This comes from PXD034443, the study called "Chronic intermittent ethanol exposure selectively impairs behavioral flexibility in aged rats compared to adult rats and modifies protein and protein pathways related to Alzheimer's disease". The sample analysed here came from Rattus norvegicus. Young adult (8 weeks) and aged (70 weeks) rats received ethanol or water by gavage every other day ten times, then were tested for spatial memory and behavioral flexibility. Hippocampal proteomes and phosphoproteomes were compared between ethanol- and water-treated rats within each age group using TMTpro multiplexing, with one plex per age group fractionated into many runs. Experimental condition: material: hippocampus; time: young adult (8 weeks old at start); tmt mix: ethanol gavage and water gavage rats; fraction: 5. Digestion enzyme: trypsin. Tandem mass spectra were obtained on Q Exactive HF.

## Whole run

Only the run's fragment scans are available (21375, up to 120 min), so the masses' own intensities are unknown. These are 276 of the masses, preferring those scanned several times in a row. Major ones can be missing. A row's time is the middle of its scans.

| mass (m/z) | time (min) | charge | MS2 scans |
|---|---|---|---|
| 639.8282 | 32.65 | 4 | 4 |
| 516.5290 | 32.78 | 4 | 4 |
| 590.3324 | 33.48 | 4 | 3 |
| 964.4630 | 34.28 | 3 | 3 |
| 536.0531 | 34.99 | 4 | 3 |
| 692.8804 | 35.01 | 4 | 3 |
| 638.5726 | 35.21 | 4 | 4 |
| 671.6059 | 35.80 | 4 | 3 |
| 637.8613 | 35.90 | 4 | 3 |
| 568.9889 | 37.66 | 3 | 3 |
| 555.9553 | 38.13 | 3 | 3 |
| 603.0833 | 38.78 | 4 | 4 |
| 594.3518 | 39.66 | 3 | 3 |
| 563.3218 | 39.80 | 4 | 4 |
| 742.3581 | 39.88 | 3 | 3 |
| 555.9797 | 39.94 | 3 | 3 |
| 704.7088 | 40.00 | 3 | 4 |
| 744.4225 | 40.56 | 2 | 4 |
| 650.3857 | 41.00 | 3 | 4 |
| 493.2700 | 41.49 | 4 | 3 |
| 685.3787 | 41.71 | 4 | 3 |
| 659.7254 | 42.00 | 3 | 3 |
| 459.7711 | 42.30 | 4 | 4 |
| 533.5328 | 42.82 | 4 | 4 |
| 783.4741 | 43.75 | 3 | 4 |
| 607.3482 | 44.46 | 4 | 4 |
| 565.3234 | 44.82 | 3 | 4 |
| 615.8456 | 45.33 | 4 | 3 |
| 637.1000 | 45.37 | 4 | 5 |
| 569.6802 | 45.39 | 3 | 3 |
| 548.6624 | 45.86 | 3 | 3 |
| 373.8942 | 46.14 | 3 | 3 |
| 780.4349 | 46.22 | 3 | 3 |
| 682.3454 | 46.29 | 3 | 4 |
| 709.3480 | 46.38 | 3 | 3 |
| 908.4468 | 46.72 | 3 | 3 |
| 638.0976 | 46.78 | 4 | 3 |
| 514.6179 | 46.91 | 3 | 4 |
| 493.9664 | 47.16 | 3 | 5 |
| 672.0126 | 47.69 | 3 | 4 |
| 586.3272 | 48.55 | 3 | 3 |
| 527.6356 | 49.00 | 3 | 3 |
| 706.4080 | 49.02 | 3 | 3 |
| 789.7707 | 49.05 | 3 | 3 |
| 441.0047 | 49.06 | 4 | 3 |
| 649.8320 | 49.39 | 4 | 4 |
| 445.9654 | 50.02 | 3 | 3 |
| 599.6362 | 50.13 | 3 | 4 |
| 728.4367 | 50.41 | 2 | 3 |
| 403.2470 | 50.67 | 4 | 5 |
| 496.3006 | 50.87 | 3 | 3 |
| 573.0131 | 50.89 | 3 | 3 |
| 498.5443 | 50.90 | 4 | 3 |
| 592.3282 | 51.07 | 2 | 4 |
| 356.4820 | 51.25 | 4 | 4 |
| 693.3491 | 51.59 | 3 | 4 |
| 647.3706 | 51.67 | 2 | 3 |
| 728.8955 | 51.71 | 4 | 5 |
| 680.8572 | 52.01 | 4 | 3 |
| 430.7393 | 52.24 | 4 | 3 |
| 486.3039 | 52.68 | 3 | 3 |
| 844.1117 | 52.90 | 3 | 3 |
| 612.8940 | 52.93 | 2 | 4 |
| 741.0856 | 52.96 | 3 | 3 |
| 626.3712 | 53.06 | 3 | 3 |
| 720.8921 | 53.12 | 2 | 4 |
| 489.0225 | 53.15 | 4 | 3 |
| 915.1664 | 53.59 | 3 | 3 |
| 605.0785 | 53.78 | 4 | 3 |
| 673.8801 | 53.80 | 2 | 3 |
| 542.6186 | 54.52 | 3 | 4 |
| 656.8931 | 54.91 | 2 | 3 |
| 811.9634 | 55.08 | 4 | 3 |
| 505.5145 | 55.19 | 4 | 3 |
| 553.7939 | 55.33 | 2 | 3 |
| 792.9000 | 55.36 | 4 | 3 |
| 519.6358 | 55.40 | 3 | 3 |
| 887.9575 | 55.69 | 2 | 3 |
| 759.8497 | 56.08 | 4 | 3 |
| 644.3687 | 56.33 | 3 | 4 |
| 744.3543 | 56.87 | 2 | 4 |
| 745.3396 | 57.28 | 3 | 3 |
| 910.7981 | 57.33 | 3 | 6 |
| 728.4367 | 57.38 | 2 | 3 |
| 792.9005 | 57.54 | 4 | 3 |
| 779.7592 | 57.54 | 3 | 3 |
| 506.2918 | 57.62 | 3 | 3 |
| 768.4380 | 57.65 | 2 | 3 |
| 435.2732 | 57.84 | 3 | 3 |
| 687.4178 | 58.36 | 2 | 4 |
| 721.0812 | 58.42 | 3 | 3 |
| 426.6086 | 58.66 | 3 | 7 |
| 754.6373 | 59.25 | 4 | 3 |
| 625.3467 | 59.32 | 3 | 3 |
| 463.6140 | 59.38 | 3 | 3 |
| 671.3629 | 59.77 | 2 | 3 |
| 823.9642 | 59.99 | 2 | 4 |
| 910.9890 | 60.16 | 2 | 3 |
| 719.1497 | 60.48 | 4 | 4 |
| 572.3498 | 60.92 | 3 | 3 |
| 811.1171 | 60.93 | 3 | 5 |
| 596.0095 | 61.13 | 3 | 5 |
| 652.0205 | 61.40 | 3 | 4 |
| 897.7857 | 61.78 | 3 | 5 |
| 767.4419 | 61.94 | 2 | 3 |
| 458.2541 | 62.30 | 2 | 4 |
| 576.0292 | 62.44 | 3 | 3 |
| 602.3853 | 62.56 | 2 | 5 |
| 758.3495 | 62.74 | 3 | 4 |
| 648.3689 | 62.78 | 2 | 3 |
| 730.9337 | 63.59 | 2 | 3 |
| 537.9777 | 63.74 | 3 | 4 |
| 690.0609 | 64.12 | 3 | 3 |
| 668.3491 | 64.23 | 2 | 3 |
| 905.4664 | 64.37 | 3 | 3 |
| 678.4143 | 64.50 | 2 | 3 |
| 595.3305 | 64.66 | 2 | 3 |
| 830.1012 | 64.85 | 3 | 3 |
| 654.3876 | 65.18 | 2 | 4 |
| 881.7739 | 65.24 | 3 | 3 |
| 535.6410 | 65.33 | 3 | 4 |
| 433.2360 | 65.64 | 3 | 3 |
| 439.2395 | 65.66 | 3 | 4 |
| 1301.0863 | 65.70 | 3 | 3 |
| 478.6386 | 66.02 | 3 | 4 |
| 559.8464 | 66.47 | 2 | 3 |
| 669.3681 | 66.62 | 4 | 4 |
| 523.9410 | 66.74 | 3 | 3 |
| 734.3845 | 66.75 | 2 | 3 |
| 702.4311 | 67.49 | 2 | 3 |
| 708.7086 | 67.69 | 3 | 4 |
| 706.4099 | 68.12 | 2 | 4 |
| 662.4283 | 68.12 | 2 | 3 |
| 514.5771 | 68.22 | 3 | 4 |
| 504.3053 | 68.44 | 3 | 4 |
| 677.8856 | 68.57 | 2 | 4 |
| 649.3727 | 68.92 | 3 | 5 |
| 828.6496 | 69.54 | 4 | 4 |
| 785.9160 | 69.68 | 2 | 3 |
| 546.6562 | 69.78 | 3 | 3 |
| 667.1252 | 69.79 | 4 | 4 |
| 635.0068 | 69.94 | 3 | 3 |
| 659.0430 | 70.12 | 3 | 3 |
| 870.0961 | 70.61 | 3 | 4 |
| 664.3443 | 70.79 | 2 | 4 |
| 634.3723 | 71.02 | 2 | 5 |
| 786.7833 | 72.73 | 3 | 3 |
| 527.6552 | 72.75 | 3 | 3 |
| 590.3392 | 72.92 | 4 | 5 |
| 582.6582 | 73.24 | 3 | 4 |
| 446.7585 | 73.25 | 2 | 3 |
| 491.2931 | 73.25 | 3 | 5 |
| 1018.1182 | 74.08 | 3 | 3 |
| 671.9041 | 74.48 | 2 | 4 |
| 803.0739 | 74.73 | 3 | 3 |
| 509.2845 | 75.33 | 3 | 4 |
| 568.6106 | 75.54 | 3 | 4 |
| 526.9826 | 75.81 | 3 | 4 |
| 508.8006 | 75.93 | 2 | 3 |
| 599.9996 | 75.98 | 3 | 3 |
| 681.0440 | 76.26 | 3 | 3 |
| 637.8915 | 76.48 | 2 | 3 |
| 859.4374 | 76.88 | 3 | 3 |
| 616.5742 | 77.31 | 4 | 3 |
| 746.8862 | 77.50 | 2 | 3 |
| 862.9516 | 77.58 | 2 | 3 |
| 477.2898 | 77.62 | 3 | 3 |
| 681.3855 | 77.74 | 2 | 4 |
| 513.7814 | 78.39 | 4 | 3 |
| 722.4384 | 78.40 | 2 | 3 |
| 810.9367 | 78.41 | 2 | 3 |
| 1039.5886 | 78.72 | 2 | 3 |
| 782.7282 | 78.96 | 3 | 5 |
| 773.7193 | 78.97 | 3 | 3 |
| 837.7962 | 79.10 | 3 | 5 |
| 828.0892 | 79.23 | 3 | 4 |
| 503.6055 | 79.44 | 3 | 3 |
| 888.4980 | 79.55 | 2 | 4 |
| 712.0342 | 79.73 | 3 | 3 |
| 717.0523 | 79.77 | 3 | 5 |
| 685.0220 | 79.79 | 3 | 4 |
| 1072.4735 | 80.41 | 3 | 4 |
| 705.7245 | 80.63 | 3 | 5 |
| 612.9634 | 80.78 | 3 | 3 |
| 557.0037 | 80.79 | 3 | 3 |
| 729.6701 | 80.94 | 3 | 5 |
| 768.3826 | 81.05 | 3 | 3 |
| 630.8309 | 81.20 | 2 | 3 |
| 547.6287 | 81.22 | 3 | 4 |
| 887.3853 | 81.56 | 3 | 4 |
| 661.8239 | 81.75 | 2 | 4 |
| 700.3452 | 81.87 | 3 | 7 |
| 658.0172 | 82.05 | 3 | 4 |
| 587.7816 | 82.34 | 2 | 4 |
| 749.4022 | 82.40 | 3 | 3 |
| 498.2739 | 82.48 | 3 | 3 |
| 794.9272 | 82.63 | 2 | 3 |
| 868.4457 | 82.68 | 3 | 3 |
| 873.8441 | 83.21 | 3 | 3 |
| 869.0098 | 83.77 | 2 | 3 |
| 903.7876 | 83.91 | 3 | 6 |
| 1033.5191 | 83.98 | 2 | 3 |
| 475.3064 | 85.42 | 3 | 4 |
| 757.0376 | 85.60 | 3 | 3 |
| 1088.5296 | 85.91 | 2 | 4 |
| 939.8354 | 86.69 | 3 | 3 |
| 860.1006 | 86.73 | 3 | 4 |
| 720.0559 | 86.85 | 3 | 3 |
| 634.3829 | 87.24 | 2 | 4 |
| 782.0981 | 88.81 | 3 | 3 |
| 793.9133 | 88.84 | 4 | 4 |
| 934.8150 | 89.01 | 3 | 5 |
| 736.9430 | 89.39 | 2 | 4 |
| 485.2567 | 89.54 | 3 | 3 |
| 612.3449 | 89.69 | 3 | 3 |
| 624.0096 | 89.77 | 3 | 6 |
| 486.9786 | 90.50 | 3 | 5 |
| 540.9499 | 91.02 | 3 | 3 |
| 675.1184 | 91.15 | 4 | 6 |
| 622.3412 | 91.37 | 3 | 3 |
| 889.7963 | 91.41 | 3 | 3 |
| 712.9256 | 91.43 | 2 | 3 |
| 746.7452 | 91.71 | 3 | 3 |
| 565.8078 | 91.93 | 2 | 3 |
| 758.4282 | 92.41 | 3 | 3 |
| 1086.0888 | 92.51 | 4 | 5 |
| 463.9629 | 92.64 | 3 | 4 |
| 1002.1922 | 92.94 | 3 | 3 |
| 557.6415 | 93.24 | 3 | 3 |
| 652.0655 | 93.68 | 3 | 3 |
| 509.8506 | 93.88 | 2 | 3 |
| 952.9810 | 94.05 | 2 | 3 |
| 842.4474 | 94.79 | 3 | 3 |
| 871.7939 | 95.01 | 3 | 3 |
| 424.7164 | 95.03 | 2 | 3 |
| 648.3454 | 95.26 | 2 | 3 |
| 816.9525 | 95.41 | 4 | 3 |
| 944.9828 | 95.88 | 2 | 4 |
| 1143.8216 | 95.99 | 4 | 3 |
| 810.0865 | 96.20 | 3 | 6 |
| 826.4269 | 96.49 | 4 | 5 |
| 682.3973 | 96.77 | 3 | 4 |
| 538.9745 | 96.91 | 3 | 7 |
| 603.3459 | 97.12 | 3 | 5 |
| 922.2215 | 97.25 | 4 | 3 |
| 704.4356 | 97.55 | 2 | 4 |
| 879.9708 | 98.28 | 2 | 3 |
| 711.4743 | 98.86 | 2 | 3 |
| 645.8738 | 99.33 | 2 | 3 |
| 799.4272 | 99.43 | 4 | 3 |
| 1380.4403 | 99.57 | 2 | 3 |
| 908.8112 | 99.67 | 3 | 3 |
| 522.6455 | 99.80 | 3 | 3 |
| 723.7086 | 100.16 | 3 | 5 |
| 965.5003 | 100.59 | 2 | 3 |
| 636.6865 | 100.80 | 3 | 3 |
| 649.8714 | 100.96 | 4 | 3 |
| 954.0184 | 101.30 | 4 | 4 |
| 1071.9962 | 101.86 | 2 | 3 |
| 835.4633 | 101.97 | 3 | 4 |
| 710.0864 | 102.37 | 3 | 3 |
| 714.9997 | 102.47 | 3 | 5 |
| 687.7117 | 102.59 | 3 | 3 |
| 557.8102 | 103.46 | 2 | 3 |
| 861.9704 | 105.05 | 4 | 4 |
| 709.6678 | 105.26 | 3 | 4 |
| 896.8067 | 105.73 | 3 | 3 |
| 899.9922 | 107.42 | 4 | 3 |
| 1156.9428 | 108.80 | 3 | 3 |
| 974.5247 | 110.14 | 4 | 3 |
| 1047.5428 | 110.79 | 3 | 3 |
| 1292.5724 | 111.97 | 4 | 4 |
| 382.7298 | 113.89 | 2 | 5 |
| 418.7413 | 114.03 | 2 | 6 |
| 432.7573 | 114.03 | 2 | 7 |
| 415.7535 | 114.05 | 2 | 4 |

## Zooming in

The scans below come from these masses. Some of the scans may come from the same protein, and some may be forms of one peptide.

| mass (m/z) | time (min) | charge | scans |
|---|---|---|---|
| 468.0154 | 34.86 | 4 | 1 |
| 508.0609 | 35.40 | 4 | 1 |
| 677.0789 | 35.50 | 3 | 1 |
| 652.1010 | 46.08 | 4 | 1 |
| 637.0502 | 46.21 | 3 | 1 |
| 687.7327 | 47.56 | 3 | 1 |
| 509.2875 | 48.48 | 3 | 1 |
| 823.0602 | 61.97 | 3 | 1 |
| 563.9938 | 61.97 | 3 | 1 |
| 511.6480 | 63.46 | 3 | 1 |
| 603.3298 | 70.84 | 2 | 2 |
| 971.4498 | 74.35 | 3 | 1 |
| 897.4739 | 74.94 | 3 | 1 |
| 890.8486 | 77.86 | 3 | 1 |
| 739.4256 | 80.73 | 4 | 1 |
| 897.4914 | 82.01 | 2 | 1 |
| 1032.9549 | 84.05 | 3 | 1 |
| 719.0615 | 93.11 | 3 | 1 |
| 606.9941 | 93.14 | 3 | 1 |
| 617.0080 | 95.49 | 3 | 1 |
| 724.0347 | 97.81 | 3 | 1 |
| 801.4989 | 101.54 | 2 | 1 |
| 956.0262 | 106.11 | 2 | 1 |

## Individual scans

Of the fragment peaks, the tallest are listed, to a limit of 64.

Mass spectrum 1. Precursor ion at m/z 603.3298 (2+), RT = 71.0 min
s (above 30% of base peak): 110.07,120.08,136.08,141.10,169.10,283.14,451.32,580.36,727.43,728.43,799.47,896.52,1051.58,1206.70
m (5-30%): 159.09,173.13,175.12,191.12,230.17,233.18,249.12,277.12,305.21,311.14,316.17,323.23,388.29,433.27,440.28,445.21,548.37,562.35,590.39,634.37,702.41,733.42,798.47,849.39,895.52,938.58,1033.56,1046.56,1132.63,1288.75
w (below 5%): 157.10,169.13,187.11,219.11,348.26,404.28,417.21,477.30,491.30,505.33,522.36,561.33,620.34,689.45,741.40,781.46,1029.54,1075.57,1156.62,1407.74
Peak identities: no ion series assigned
Peptide call: no peptide assigned

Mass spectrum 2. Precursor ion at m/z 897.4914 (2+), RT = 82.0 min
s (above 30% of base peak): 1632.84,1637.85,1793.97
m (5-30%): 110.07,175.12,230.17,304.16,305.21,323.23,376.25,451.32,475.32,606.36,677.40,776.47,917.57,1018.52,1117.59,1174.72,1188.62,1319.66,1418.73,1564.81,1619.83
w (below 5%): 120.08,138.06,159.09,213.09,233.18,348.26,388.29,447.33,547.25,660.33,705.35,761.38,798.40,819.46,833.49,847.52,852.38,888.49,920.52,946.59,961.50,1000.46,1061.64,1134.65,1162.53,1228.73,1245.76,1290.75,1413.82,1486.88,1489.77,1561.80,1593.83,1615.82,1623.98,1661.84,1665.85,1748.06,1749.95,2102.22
Peak identities: 175.12 = y1; 304.16 = y2; 305.21 = whole tag; 348.26 = a1; 376.25 = b1; 447.33 = a2; 475.32 = b2; 547.25 = y4; 606.36 = b3; 660.33 = y5; 677.40 = b4; 761.38 = y6; 776.47 = b5; 833.49 = b6; 888.49 = precursor-H2O++; 920.52 = b7; 961.50 = y8; 1018.52 = y9; 1117.59 = y10; 1134.65 = b9; 1188.62 = y11; 1319.66 = y12; 1418.73 = y13; 1793.97 = precursor
Peptide call: [TMTpro]-AVMAVGSLTINEER [almost certain, 99%]
From: Glutamate receptor ionotropic, NMDA 2A (Grin2a, Q00959)

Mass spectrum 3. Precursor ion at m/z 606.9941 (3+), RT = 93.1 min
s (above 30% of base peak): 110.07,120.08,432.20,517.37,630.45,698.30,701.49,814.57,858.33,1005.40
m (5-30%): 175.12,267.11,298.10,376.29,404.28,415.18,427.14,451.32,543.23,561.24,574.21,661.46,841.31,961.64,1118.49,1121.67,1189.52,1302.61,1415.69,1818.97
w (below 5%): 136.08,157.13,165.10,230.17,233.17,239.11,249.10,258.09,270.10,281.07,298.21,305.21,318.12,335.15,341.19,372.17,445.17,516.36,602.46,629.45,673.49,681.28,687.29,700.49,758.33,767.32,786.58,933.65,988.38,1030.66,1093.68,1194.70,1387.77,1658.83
Peak identities: 110.07 = immonium H; 120.08 = immonium F; 175.12 = y1; 239.11 = int(HE-CO); 249.10 = int(HE-H2O); 258.09 = int(PC[Carbamidomethyl]); 267.11 = int(HE); 270.10 = int(C[Carbamidomethyl]H-CO); 298.10 = int(C[Carbamidomethyl]H); 298.21 = int(LLA); 305.21 = whole tag; 318.12 = y2-NH3; 335.15 = y2; 376.29 = a1; 404.28 = b1; 415.18 = y3-NH3; 427.14 = int(C[Carbamidomethyl]HE); 432.20 = y3; 445.17 = int(FC[Carbamidomethyl]H); 517.37 = b2; 543.23 = y4-H2O; 561.24 = y4; 574.21 = int(FC[Carbamidomethyl]HE); 602.46 = a3; 630.45 = b3; 673.49 = a4; 681.28 = y5-NH3; 698.30 = y5; 701.49 = b4; 786.58 = a5; 814.57 = b5; 841.31 = y6-NH3; 858.33 = y6; 933.65 = a6; 961.64 = b6; 988.38 = y7-NH3; 1005.40 = y7; 1093.68 = a7; 1118.49 = y8; 1121.67 = b7; 1189.52 = y9; 1302.61 = y10; 1387.77 = b9; 1415.69 = y11; 1818.97 = precursor
Peptide call: [TMTpro]-VLLALFC[Carbamidomethyl]HEPC[Carbamidomethyl]R [almost certain, 99%]
From: Transcription intermediary factor 1-beta (Trim28, O08629)

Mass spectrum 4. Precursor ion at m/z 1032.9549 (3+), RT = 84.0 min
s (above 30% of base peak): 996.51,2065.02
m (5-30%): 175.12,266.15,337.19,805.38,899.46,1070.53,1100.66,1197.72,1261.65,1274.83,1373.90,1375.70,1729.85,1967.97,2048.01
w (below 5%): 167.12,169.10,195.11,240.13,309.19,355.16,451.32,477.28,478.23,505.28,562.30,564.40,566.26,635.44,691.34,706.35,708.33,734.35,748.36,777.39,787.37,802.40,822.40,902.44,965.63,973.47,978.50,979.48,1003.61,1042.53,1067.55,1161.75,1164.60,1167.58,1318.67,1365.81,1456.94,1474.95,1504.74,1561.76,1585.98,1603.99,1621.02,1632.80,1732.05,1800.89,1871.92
Peak identities: 451.32 = y1; 564.40 = y2; 635.44 = y3; 965.63 = b3; 1003.61 = y7; 1100.66 = y8; 1161.75 = b5; 1197.72 = y9; 1274.83 = b6; 1365.81 = y11; 1373.90 = b7; 1456.94 = b8-H2O; 1474.95 = b8; 1585.98 = b9-H2O; 1603.99 = b9; 1732.05 = b10
Peptide call: [TMTpro]-K[TMTpro]VEPVLVTEQPAPPPEAAALK[TMTpro] [almost certain, 99%]
From: Kinectin 1 (Ktn1, A0A8I6A4W2)

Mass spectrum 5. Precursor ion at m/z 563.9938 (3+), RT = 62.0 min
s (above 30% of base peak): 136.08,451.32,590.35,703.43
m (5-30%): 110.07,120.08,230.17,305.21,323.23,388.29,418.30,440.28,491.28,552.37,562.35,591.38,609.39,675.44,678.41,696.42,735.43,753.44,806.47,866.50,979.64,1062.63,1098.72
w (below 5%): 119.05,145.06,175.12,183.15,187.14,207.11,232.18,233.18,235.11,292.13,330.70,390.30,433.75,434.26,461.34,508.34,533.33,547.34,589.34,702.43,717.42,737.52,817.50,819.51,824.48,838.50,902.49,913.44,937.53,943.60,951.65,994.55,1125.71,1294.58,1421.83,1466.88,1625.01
Peak identities: 136.08 = immonium Y; 145.06 = int(GS); 207.11 = int(YA-CO); 235.11 = int(YA); 292.13 = int(YAG); 305.21 = whole tag; 434.26 = b1; 451.32 = y1; 491.28 = b2; 552.37 = y2; 562.35 = a3; 590.35 = b3; 591.38 = y3-H2O; 609.39 = y3; 675.44 = a4; 678.41 = y4-H2O; 696.42 = y4; 703.43 = b4; 735.43 = y5-H2O; 753.44 = y5; 806.47 = y6-H2O; 824.48 = y6; 838.50 = a5; 866.50 = b5; 937.53 = b6; 994.55 = b7
Peptide call: [TMTpro]-EGVLYAGSGTK[TMTpro] [almost certain, 99%]
From: DNA-binding protein SMUBP-2 (Ighmbp2, Q9EQN5)

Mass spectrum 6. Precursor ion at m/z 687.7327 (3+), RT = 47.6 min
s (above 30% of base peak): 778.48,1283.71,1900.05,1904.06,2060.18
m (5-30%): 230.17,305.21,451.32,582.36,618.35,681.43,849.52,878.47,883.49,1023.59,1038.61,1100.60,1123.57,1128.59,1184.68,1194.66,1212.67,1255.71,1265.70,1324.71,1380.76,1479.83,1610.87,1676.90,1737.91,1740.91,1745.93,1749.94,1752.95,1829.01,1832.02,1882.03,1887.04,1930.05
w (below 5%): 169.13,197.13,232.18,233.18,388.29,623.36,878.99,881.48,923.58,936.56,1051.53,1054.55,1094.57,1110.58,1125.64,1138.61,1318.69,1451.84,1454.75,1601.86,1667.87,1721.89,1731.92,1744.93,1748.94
Peak identities: 305.21 = whole tag; 451.32 = y1; 582.36 = y2; 681.43 = y3; 778.48 = y4; 849.52 = y5; 923.58 = b3; 936.56 = y6; 1023.59 = y7; 1038.61 = b4; 1125.64 = b5; 1138.61 = y8; 1184.68 = a6; 1194.66 = b6-H2O; 1212.67 = b6; 1255.71 = a7; 1265.70 = b7-H2O; 1283.71 = b7; 1380.76 = b8; 1451.84 = a9; 1479.83 = b9; 1610.87 = b10
Peptide call: [TMTpro]-GK[TMTpro]EDSSAPVMK[TMTpro] [almost certain, 99%]
From: DIS3-like exonuclease 2 (Dis3l2, A0A0G2K6W6)

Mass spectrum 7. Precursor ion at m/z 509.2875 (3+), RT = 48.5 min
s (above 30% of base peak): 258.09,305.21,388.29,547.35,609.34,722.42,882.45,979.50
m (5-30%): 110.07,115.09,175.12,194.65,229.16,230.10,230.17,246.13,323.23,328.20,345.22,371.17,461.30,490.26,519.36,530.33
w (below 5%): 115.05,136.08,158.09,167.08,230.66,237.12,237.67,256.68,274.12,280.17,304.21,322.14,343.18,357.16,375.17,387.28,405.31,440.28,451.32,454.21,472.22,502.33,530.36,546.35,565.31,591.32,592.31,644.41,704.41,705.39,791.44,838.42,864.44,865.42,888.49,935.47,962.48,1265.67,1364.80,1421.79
Peak identities: 136.08 = immonium Y; 158.09 = y1-NH3; 175.12 = y1; 230.10 = int(PC[Carbamidomethyl]-CO); 246.13 = int(C[Carbamidomethyl]I-CO); 258.09 = int(PC[Carbamidomethyl]); 274.12 = int(C[Carbamidomethyl]I); 305.21 = whole tag; 322.14 = int(TYG); 328.20 = y3-NH3; 345.22 = y3; 357.16 = int(C[Carbamidomethyl]IT-H2O); 371.17 = int(PC[Carbamidomethyl]I); 375.17 = int(C[Carbamidomethyl]IT); 472.22 = int(PC[Carbamidomethyl]IT); 490.26 = y8++; 519.36 = a2; 530.33 = b2-NH3; 530.36 = int(K[TMTpro]P); 547.35 = b2; 591.32 = b7++; 592.31 = y5-NH3; 609.34 = y5; 644.41 = b3; 704.41 = y6-H2O; 705.39 = y6-NH3; 722.42 = y6; 864.44 = y7-H2O; 865.42 = y7-NH3; 882.45 = y7; 962.48 = y8-NH3; 979.50 = y8
Peptide call: NK[TMTpro]PC[Carbamidomethyl]ITYGLR [almost certain, 99%]
From: Cytosolic non-specific dipeptidase (Cndp2, Q6Q0N1)

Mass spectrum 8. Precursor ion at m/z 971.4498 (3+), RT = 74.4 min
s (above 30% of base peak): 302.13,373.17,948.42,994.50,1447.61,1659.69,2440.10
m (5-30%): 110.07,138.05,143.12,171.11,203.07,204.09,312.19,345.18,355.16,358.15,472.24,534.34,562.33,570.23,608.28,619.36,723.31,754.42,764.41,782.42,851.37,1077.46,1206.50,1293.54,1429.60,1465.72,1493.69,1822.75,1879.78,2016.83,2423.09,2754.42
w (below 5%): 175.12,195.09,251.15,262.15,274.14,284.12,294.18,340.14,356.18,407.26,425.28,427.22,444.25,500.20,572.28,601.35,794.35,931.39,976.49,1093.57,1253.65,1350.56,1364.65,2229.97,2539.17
Peak identities: 110.07 = immonium H; 143.12 = int(VA-CO); 171.11 = int(VA); 175.12 = y1; 195.09 = int(HG); 203.07 = b2; 251.15 = int(LH); 262.15 = y2; 274.14 = a3; 284.12 = b3-H2O; 294.18 = int(PLT-H2O); 302.13 = b3; 312.19 = int(PLT); 345.18 = a4; 355.16 = b4-H2O; 358.15 = int(HGY); 373.17 = b4; 425.28 = int(PLTL); 444.25 = a5; 472.24 = b5; 500.20 = int(PGSEE); 562.33 = int(PLTLH); 608.28 = y5; 619.36 = int(PLTLHG); 723.31 = y6; 794.35 = y7; 851.37 = y8; 931.39 = y9-NH3; 948.42 = y9; 1077.46 = y10; 1206.50 = y11; 1253.65 = b12; 1293.54 = y12; 1350.56 = y13; 1429.60 = y14-H2O; 1447.61 = y14; 1465.72 = b14; 1659.69 = y16; 1822.75 = y17; 1879.78 = y18; 2016.83 = y19; 2423.09 = y23-H2O
Peptide call: SDVAVPLTLHGYPDPGSEEPGADC[Carbamidomethyl]SVSR [almost certain, 99%]
From: MAP6 domain containing 1 (Map6d1, A0ABK0L8G5)

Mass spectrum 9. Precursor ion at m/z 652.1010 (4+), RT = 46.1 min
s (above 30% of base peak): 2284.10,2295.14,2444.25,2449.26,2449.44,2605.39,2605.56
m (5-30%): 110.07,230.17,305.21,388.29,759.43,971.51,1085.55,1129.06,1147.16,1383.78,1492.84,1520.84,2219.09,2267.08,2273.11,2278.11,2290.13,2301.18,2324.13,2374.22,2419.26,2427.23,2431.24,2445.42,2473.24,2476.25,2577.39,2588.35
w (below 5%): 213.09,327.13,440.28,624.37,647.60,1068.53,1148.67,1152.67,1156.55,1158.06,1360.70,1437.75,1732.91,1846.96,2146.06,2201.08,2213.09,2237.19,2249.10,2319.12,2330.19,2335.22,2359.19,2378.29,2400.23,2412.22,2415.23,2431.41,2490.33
Peak identities: no ion series assigned
Peptide call: unassigned

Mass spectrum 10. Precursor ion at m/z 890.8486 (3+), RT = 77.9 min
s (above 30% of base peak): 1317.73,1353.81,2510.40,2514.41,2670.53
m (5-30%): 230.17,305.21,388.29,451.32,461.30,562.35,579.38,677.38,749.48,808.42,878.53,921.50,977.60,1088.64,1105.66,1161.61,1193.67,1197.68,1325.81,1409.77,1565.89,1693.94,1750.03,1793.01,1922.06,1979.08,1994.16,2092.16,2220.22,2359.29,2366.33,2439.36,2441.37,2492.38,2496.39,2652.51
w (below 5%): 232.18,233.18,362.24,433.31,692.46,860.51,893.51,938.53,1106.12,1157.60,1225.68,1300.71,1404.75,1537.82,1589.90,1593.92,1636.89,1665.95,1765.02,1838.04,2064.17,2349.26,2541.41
Peak identities: 305.21 = whole tag; 362.24 = b1; 433.31 = a2; 451.32 = y1; 461.30 = b2; 562.35 = b3; 579.38 = y2; 677.38 = b4; 692.46 = y3; 749.48 = y4; 808.42 = b5; 860.51 = y5-H2O; 878.53 = y5; 893.51 = a6; 921.50 = b6; 977.60 = y6; 1088.64 = y7-NH3; 1105.66 = y7; 1300.71 = y9-NH3; 1317.73 = y9; 1325.81 = a7; 1353.81 = b7; 1565.89 = b9; 1665.95 = a10; 1693.94 = b10; 1750.03 = y10; 1765.02 = a11; 1793.01 = b11; 1922.06 = b12; 1979.08 = b13; 1994.16 = y12; 2064.17 = a14; 2092.16 = b14; 2220.22 = b15; 2670.53 = precursor
Peptide call: [TMTpro]-GVTDMIK[TMTpro]PDQVEGIQK[TMTpro] [almost certain, 99%]
From: Kinectin 1 (Ktn1, A0A8I6A4W2)

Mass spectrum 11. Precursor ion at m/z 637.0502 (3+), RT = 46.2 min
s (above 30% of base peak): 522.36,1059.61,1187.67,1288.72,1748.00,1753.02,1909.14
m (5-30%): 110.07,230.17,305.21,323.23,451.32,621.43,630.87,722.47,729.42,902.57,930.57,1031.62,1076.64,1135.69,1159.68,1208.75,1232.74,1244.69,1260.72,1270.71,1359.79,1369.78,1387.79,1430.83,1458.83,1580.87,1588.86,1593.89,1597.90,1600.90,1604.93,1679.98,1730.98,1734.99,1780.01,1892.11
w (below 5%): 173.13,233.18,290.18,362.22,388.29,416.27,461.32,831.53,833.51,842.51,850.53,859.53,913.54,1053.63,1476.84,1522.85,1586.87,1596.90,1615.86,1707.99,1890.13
Peak identities: 305.21 = whole tag; 451.32 = y1; 461.32 = b1; 522.36 = y2; 621.43 = y3; 722.47 = y4; 729.42 = b4-NH3; 831.53 = a5; 833.51 = y5-NH3; 842.51 = b5-NH3; 850.53 = y5; 859.53 = b5; 902.57 = a6; 913.54 = b6-NH3; 930.57 = b6; 1031.62 = a7; 1059.61 = b7; 1159.68 = a8; 1187.67 = b8; 1260.72 = a9; 1270.71 = b9-H2O; 1288.72 = b9; 1359.79 = a10; 1369.78 = b10-H2O; 1387.79 = b10; 1430.83 = y11-H2O; 1458.83 = b11; 1909.14 = precursor
Peptide call: [TMTpro]-RPSTIAEQTVAK[TMTpro] [almost certain, 99%]
From: non-specific serine/threonine protein kinase (Sik2, E9PSK5)

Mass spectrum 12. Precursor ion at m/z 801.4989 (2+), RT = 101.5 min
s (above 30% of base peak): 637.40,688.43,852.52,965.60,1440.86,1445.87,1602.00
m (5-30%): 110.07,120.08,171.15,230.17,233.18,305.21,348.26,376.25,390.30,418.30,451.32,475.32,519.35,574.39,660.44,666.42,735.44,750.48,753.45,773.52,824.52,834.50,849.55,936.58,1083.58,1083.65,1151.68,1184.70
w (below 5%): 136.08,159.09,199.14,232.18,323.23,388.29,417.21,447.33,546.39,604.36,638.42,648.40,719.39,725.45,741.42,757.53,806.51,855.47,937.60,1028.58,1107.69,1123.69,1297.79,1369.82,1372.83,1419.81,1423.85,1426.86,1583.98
Peak identities: 120.08 = immonium F; 159.09 = immonium W; 305.21 = whole tag; 390.30 = a1; 418.30 = b1; 451.32 = y1; 519.35 = b2; 637.40 = y2; 638.42 = a3; 648.40 = b3-H2O; 666.42 = b3; 725.45 = a4; 735.44 = b4-H2O; 750.48 = y3; 753.45 = b4; 824.52 = a5; 834.50 = b5-H2O; 849.55 = y4; 852.52 = b5; 936.58 = y5; 937.60 = a6; 965.60 = b6; 1083.65 = y6; 1123.69 = a7; 1151.68 = b7; 1184.70 = y7; 1602.00 = precursor
Peptide call: [TMTpro]-LTFSVIWK[TMTpro] [almost certain, 99%]
From: DIS3-like exonuclease 2 (Dis3l2, A0A0G2K6W6)

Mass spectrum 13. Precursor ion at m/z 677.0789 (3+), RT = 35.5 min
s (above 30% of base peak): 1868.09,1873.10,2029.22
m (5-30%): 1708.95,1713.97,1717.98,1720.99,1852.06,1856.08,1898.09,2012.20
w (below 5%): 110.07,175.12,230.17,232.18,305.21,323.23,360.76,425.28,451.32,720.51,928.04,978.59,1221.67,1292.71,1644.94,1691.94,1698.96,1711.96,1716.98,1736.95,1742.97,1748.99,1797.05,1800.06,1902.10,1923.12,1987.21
Peak identities: 175.12 = y1; 305.21 = whole tag; 360.76 = y3++; 425.28 = y4++; 720.51 = y3; 978.59 = y5; 1221.67 = y7; 1292.71 = y8; 2029.22 = precursor
Peptide call: [TMTpro]-K[TMTpro]ANEEELK[TMTpro]R [highly likely, 90%]
From: 26S proteasome non-ATPase regulatory subunit 6 (Psmd6, Q6PCT9)

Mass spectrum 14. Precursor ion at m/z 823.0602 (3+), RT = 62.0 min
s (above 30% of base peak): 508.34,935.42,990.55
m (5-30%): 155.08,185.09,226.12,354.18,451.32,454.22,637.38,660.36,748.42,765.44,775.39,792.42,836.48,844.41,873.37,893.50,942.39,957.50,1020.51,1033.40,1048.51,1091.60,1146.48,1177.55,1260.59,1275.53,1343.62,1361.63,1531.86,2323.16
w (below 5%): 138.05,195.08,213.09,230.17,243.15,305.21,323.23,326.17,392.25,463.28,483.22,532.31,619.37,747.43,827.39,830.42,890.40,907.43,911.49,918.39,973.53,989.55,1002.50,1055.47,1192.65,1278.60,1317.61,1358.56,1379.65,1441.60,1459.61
Peak identities: no ion series assigned
Peptide call: unidentified

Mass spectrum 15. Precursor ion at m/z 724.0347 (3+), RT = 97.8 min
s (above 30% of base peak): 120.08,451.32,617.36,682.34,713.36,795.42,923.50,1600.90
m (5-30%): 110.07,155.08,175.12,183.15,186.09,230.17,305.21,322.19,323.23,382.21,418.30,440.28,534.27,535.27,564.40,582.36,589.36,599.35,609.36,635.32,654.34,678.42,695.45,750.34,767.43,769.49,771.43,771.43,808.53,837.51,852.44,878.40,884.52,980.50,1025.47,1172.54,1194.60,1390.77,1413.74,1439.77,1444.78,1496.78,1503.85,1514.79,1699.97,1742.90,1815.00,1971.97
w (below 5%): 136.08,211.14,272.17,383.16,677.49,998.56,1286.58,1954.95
Peak identities: 120.08 = immonium F; 175.12 = y1; 305.21 = whole tag; 322.19 = y2; 534.27 = y4; 589.36 = a4; 599.35 = b4-H2O; 617.36 = b4; 635.32 = y5; 750.34 = y6; 771.43 = b6; 878.40 = y7; 884.52 = b7; 998.56 = b8; 1025.47 = y8; 1172.54 = y9; 1286.58 = y10
Peptide call: [TMTpro]-GGPTPGLNFFQDTPDFR [almost certain, 99%]
From: Diacylglycerol kinase gamma (Dgkg, P49620)

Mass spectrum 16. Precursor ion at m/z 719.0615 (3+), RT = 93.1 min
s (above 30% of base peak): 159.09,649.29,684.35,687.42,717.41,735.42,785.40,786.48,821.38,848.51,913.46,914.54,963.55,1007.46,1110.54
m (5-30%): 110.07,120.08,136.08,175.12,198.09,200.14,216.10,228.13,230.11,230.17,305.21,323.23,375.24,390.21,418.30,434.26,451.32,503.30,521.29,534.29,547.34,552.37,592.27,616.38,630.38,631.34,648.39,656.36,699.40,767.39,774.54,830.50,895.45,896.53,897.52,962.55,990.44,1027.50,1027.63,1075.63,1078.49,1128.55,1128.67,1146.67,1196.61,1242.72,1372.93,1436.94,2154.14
Peak identities: 136.08 = immonium Y; 175.12 = y1; 198.09 = int(NT-H2O); 200.14 = int(QV-CO); 216.10 = int(NT); 228.13 = int(QV); 230.11 = int(TQ); 305.21 = whole tag; 375.24 = y3; 434.26 = b1; 503.30 = y4; 521.29 = b2; 616.38 = y5; 656.36 = a3; 684.35 = b3; 687.42 = y6; 767.39 = b4-H2O; 785.40 = b4; 786.48 = y7; 895.45 = b5-H2O; 896.53 = y8-H2O; 897.52 = y8-NH3; 913.46 = b5; 914.54 = y8; 1027.50 = b6; 1027.63 = y9; 1110.54 = b7-H2O; 1128.55 = b7; 1128.67 = y10; 1242.72 = y11
Peptide call: [TMTpro]-ESYTQNTIQVAIQSLR [almost certain, 99%]
From: S-phase cyclin A-associated protein in the ER (Scaper, A0ABK0M1U7)

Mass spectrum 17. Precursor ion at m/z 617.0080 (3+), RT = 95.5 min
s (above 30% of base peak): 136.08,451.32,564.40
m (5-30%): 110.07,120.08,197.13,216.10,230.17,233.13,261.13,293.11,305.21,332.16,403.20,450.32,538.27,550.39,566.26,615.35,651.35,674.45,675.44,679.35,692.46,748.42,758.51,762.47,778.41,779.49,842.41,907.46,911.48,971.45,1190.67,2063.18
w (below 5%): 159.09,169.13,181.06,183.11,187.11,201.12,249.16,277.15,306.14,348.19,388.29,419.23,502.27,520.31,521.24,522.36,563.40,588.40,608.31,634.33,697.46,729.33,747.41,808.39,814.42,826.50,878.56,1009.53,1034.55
Peak identities: 136.08 = immonium Y; 187.11 = int(VS); 197.13 = b2-CH4SO; 216.10 = int(SQ); 233.13 = a2; 249.16 = int(YL-CO); 261.13 = b2; 277.15 = int(YL); 293.11 = int(YE); 305.21 = whole tag; 306.14 = int(AAY); 332.16 = b3; 348.19 = int(AYL); 403.20 = b4; 419.23 = int(LAAY); 451.32 = y1; 502.27 = b5-CH4SO; 538.27 = a5; 564.40 = y2; 566.26 = b5; 615.35 = b6-CH4SO; 651.35 = a6; 674.45 = y3-H2O; 675.44 = y3-NH3; 679.35 = b6; 692.46 = y3; 762.47 = y4-NH3; 778.41 = b7-CH4SO; 779.49 = y4; 814.42 = a7; 842.41 = b7; 878.56 = y5; 907.46 = b8-CH4SO; 971.45 = b8
Peptide call: M[Oxidation]LAAYLYEVSQLK[TMTpro] [almost certain, 99%]
From: Cytosolic non-specific dipeptidase (Cndp2, Q6Q0N1)

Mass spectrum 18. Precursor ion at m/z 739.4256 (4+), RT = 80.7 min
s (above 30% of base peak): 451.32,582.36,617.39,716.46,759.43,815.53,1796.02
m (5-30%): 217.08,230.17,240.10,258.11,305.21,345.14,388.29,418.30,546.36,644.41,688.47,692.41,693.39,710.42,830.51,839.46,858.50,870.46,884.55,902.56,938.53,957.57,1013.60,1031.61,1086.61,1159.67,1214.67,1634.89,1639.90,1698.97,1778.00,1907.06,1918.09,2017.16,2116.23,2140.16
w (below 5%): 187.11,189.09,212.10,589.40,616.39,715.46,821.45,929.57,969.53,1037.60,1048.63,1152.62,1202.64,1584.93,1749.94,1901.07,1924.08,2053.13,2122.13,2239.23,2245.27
Peak identities: 187.11 = int(VS); 189.09 = int(SE-CO); 212.10 = int(PN); 217.08 = int(SE); 240.10 = int(EQ-H2O); 258.11 = int(EQ); 305.21 = whole tag; 345.14 = int(SEQ); 418.30 = b1; 451.32 = y1; 546.36 = b2; 582.36 = y2; 589.40 = a3; 617.39 = b3; 644.41 = int(PNK[TMTpro]); 688.47 = a4; 692.41 = y3-H2O; 693.39 = y3-NH3; 710.42 = y3; 716.46 = b4; 759.43 = int(PNK[TMTpro]D); 815.53 = b5; 821.45 = y4-H2O; 839.46 = y4; 858.50 = int(PNK[TMTpro]DV); 884.55 = b6-H2O; 902.56 = b6; 938.53 = y5; 957.57 = int(PNK[TMTpro]DVV); 1013.60 = b7-H2O; 1031.61 = b7; 1037.60 = y6; 1152.62 = y7; 1159.67 = b8; 1584.93 = y8; 1698.97 = y9; 1778.00 = y10-H2O; 1796.02 = y10; 1901.07 = b12-NH3; 1907.06 = y11-NH3; 1918.09 = b12; 1924.08 = y11; 2017.16 = b13; 2053.13 = y12; 2116.23 = b14; 2122.13 = y13-H2O; 2140.16 = y13; 2239.23 = y14; 2245.27 = b15
Peptide call: [TMTpro]-LQAVVSEQPNK[TMTpro]DVVEQMK[TMTpro] [almost certain, 99%]
From: Kinectin 1 (Ktn1, A0A8I6A4W2)

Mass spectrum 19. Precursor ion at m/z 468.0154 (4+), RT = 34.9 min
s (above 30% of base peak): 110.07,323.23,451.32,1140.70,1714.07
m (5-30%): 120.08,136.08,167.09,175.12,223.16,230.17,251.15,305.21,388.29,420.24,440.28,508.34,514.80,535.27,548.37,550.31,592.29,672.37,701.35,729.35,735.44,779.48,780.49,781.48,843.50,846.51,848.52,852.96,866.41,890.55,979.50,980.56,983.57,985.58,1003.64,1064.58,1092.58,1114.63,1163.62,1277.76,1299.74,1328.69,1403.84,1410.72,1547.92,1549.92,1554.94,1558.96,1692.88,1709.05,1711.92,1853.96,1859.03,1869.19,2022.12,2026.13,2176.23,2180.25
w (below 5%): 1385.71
Peak identities: 110.07 = immonium H; 305.21 = whole tag; 420.24 = b1; 451.32 = y1; 535.27 = b2; 548.37 = y2; 592.29 = b3; 701.35 = b9-NH3++; 729.35 = b4; 866.41 = b5; 890.55 = y4; 979.50 = b6; 1003.64 = y5; 1140.70 = y6; 1277.76 = y7
Peptide call: [TMTpro]-DDGHHIWRPK[TMTpro] [almost certain, 99%]
From: Diacylglycerol kinase alpha (Dgka, P51556)

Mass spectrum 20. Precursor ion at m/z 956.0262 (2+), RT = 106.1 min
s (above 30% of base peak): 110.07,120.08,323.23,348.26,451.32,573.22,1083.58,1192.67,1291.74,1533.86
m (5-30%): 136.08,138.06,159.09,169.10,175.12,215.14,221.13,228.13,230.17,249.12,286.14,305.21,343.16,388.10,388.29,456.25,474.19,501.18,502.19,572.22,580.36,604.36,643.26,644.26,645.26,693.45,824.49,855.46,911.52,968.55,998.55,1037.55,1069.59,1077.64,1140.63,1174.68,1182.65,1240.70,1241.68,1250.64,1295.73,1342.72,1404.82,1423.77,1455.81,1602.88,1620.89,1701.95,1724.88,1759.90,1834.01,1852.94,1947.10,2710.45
Peak identities: 228.13 = int(GLG); 286.14 = b3; 305.21 = whole tag; 343.16 = b4; 451.32 = y1; 456.25 = b5; 580.36 = y2; 693.45 = y3; 824.49 = y4; 911.52 = y5; 998.55 = y6; 1069.59 = y7; 1140.63 = y8; 1241.68 = y9; 1342.72 = y10; 1455.81 = y11
Peptide call: DGLGILTTAASSMLEK[TMTpro] [almost certain, 99%]
From: Glutamate receptor ionotropic, NMDA 2A (Grin2a, Q00959)

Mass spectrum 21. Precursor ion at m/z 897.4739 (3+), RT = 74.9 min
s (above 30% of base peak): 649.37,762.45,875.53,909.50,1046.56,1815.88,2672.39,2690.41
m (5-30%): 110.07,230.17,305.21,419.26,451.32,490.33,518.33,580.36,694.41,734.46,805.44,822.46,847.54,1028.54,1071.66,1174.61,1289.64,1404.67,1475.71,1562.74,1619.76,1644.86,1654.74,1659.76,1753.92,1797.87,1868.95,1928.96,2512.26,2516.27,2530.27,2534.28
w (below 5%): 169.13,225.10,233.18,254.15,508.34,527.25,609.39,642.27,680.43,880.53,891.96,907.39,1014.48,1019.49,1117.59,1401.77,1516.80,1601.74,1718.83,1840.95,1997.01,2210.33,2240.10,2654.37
Peak identities: 110.07 = immonium H; 225.10 = int(HS); 254.15 = int(PVG); 305.21 = whole tag; 419.26 = b1; 451.32 = y1; 490.33 = a2; 518.33 = b2; 527.25 = int(PVGSAD); 580.36 = y2; 649.37 = b3; 694.41 = y3; 734.46 = a4; 762.45 = b4; 805.44 = y4-NH3; 822.46 = y4; 847.54 = a5; 875.53 = b5; 909.50 = y5; 1028.54 = y6-H2O; 1046.56 = y6; 1071.66 = b7; 1117.59 = y7; 1174.61 = y8; 1289.64 = y9; 1401.77 = b11; 1404.67 = y10; 1475.71 = y11; 1516.80 = b12; 1562.74 = y12; 1601.74 = y13-H2O; 1619.76 = y13; 1644.86 = b14; 1718.83 = y14; 1797.87 = y15-H2O; 1815.88 = y15; 1840.95 = a16; 1868.95 = b16; 1928.96 = y16; 1997.01 = b17; 2240.10 = b19; 2690.41 = precursor
Peptide call: [TMTpro]-NVMLLPVGSADDGAHSQNEK[TMTpro] [almost certain, 99%]
From: Cytosolic non-specific dipeptidase (Cndp2, Q6Q0N1)

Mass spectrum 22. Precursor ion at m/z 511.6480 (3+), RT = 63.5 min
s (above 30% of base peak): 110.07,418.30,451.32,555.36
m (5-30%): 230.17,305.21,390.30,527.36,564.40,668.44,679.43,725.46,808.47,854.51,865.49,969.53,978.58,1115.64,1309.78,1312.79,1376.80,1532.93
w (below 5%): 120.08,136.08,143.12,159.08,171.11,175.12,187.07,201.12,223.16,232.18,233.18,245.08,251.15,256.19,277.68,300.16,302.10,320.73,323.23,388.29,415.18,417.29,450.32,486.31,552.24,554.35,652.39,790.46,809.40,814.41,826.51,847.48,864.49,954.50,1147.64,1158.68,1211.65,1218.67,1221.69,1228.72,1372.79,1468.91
Peak identities: 110.07 = immonium H; 143.12 = int(LG-CO); 159.08 = int(GE-CO); 171.11 = int(LG); 187.07 = int(GE); 223.16 = int(HL-CO); 245.08 = int(ED); 251.15 = int(HL); 300.16 = int(LGE); 302.10 = int(GED); 305.21 = whole tag; 390.30 = a1; 415.18 = int(LGED); 418.30 = b1; 451.32 = y1; 527.36 = a2; 555.36 = b2; 564.40 = y2; 668.44 = b3; 679.43 = y3; 725.46 = b4; 790.46 = y4-H2O; 808.47 = y4; 826.51 = a5; 847.48 = y5-H2O; 854.51 = b5; 865.49 = y5; 969.53 = b6; 978.58 = y6; 1115.64 = y7; 1532.93 = precursor
Peptide call: [TMTpro]-IHLGEDLK[TMTpro] [almost certain, 99%]
From: Mitochondrial ubiquitin ligase activator of NFKB 1 (Mul1, A6ITH8)

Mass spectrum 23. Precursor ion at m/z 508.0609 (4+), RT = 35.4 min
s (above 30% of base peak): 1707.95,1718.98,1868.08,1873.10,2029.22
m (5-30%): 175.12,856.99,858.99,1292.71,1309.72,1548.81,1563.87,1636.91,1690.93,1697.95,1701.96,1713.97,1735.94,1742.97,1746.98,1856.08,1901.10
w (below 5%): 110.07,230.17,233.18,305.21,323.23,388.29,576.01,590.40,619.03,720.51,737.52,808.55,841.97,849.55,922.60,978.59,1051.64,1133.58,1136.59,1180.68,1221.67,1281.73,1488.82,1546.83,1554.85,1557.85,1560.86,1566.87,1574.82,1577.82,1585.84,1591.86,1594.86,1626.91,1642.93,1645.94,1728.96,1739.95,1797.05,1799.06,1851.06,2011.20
The same neutral mass as scan 13, in a different charge state and at about the same time. The peaks in common include scan 13's y1, y3, y5, y7 and y8.
Peak identities: 175.12 = y1; 305.21 = whole tag; 590.40 = y2-NH3; 720.51 = y3; 737.52 = b1; 808.55 = b2; 849.55 = y4; 922.60 = b3; 978.59 = y5; 1051.64 = b4; 1180.68 = b5; 1221.67 = y7; 1281.73 = a6; 1292.71 = y8; 1309.72 = b6; 2029.22 = precursor
Peptide call: [TMTpro]-K[TMTpro]ANEEELK[TMTpro]R [highly likely, 90%]
From: 26S proteasome non-ATPase regulatory subunit 6 (Psmd6, Q6PCT9)

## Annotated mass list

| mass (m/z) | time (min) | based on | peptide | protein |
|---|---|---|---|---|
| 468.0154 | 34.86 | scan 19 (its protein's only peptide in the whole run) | [TMTpro]-DDGHHIWRPK[TMTpro] | Dgka (rests on one peptide) |
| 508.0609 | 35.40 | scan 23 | [TMTpro]-K[TMTpro]ANEEELK[TMTpro]R | Psmd6 |
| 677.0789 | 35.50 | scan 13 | [TMTpro]-K[TMTpro]ANEEELK[TMTpro]R | Psmd6 |
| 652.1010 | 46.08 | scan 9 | unlabelled | - |
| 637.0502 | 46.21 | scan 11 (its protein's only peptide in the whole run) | [TMTpro]-RPSTIAEQTVAK[TMTpro] | Sik2 (rests on one peptide) |
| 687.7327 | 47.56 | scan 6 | [TMTpro]-GK[TMTpro]EDSSAPVMK[TMTpro] | Dis3l2 |
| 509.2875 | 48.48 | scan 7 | NK[TMTpro]PC[Carbamidomethyl]ITYGLR | Cndp2 |
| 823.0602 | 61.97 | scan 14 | unlabelled | - |
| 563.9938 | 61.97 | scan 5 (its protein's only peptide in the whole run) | [TMTpro]-EGVLYAGSGTK[TMTpro] | Ighmbp2 (rests on one peptide) |
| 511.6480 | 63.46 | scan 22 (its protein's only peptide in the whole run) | [TMTpro]-IHLGEDLK[TMTpro] | Mul1 (rests on one peptide) |
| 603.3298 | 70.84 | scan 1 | unlabelled | - |
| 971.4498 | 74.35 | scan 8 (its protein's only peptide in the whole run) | SDVAVPLTLHGYPDPGSEEPGADC[Carbamidomethyl]SVSR | Map6d1 (rests on one peptide) |
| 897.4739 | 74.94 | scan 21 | [TMTpro]-NVMLLPVGSADDGAHSQNEK[TMTpro] | Cndp2 |
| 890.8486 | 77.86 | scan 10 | [TMTpro]-GVTDMIK[TMTpro]PDQVEGIQK[TMTpro] | Ktn1 |
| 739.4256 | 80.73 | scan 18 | [TMTpro]-LQAVVSEQPNK[TMTpro]DVVEQMK[TMTpro] | Ktn1 |
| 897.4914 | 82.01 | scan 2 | [TMTpro]-AVMAVGSLTINEER | Grin2a |
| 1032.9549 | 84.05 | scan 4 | [TMTpro]-K[TMTpro]VEPVLVTEQPAPPPEAAALK[TMTpro] | Ktn1 |
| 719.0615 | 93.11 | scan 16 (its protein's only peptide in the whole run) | [TMTpro]-ESYTQNTIQVAIQSLR | Scaper (rests on one peptide) |
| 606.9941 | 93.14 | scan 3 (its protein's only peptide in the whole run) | [TMTpro]-VLLALFC[Carbamidomethyl]HEPC[Carbamidomethyl]R | Trim28 (rests on one peptide) |
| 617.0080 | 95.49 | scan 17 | M[Oxidation]LAAYLYEVSQLK[TMTpro] | Cndp2 |
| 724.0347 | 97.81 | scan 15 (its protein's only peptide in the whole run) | [TMTpro]-GGPTPGLNFFQDTPDFR | Dgkg (rests on one peptide) |
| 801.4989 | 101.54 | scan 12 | [TMTpro]-LTFSVIWK[TMTpro] | Dis3l2 |
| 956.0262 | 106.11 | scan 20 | DGLGILTTAASSMLEK[TMTpro] | Grin2a |

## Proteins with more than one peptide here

- Scans 2 and 20: 2 peptides of Glutamate receptor ionotropic, NMDA 2A (Grin2a, Q00959). These scans cover residues 294-309 and 505-518 of its 1464 residues.
- Scans 4, 10 and 18: 3 peptides of Kinectin 1 (Ktn1, A0A8I6A4W2). These scans cover residues 142-162, 252-267 and 719-736 of its 1325 residues.
- Scans 6 and 12: 2 peptides of DIS3-like exonuclease 2 (Dis3l2, A0A0G2K6W6). These scans cover residues 213-223 and 474-481 of its 890 residues.
- Scans 7, 17 and 21: 3 peptides of Cytosolic non-specific dipeptidase (Cndp2, Q6Q0N1). These scans cover residues 202-211, 431-450 and 462-474 of its 475 residues.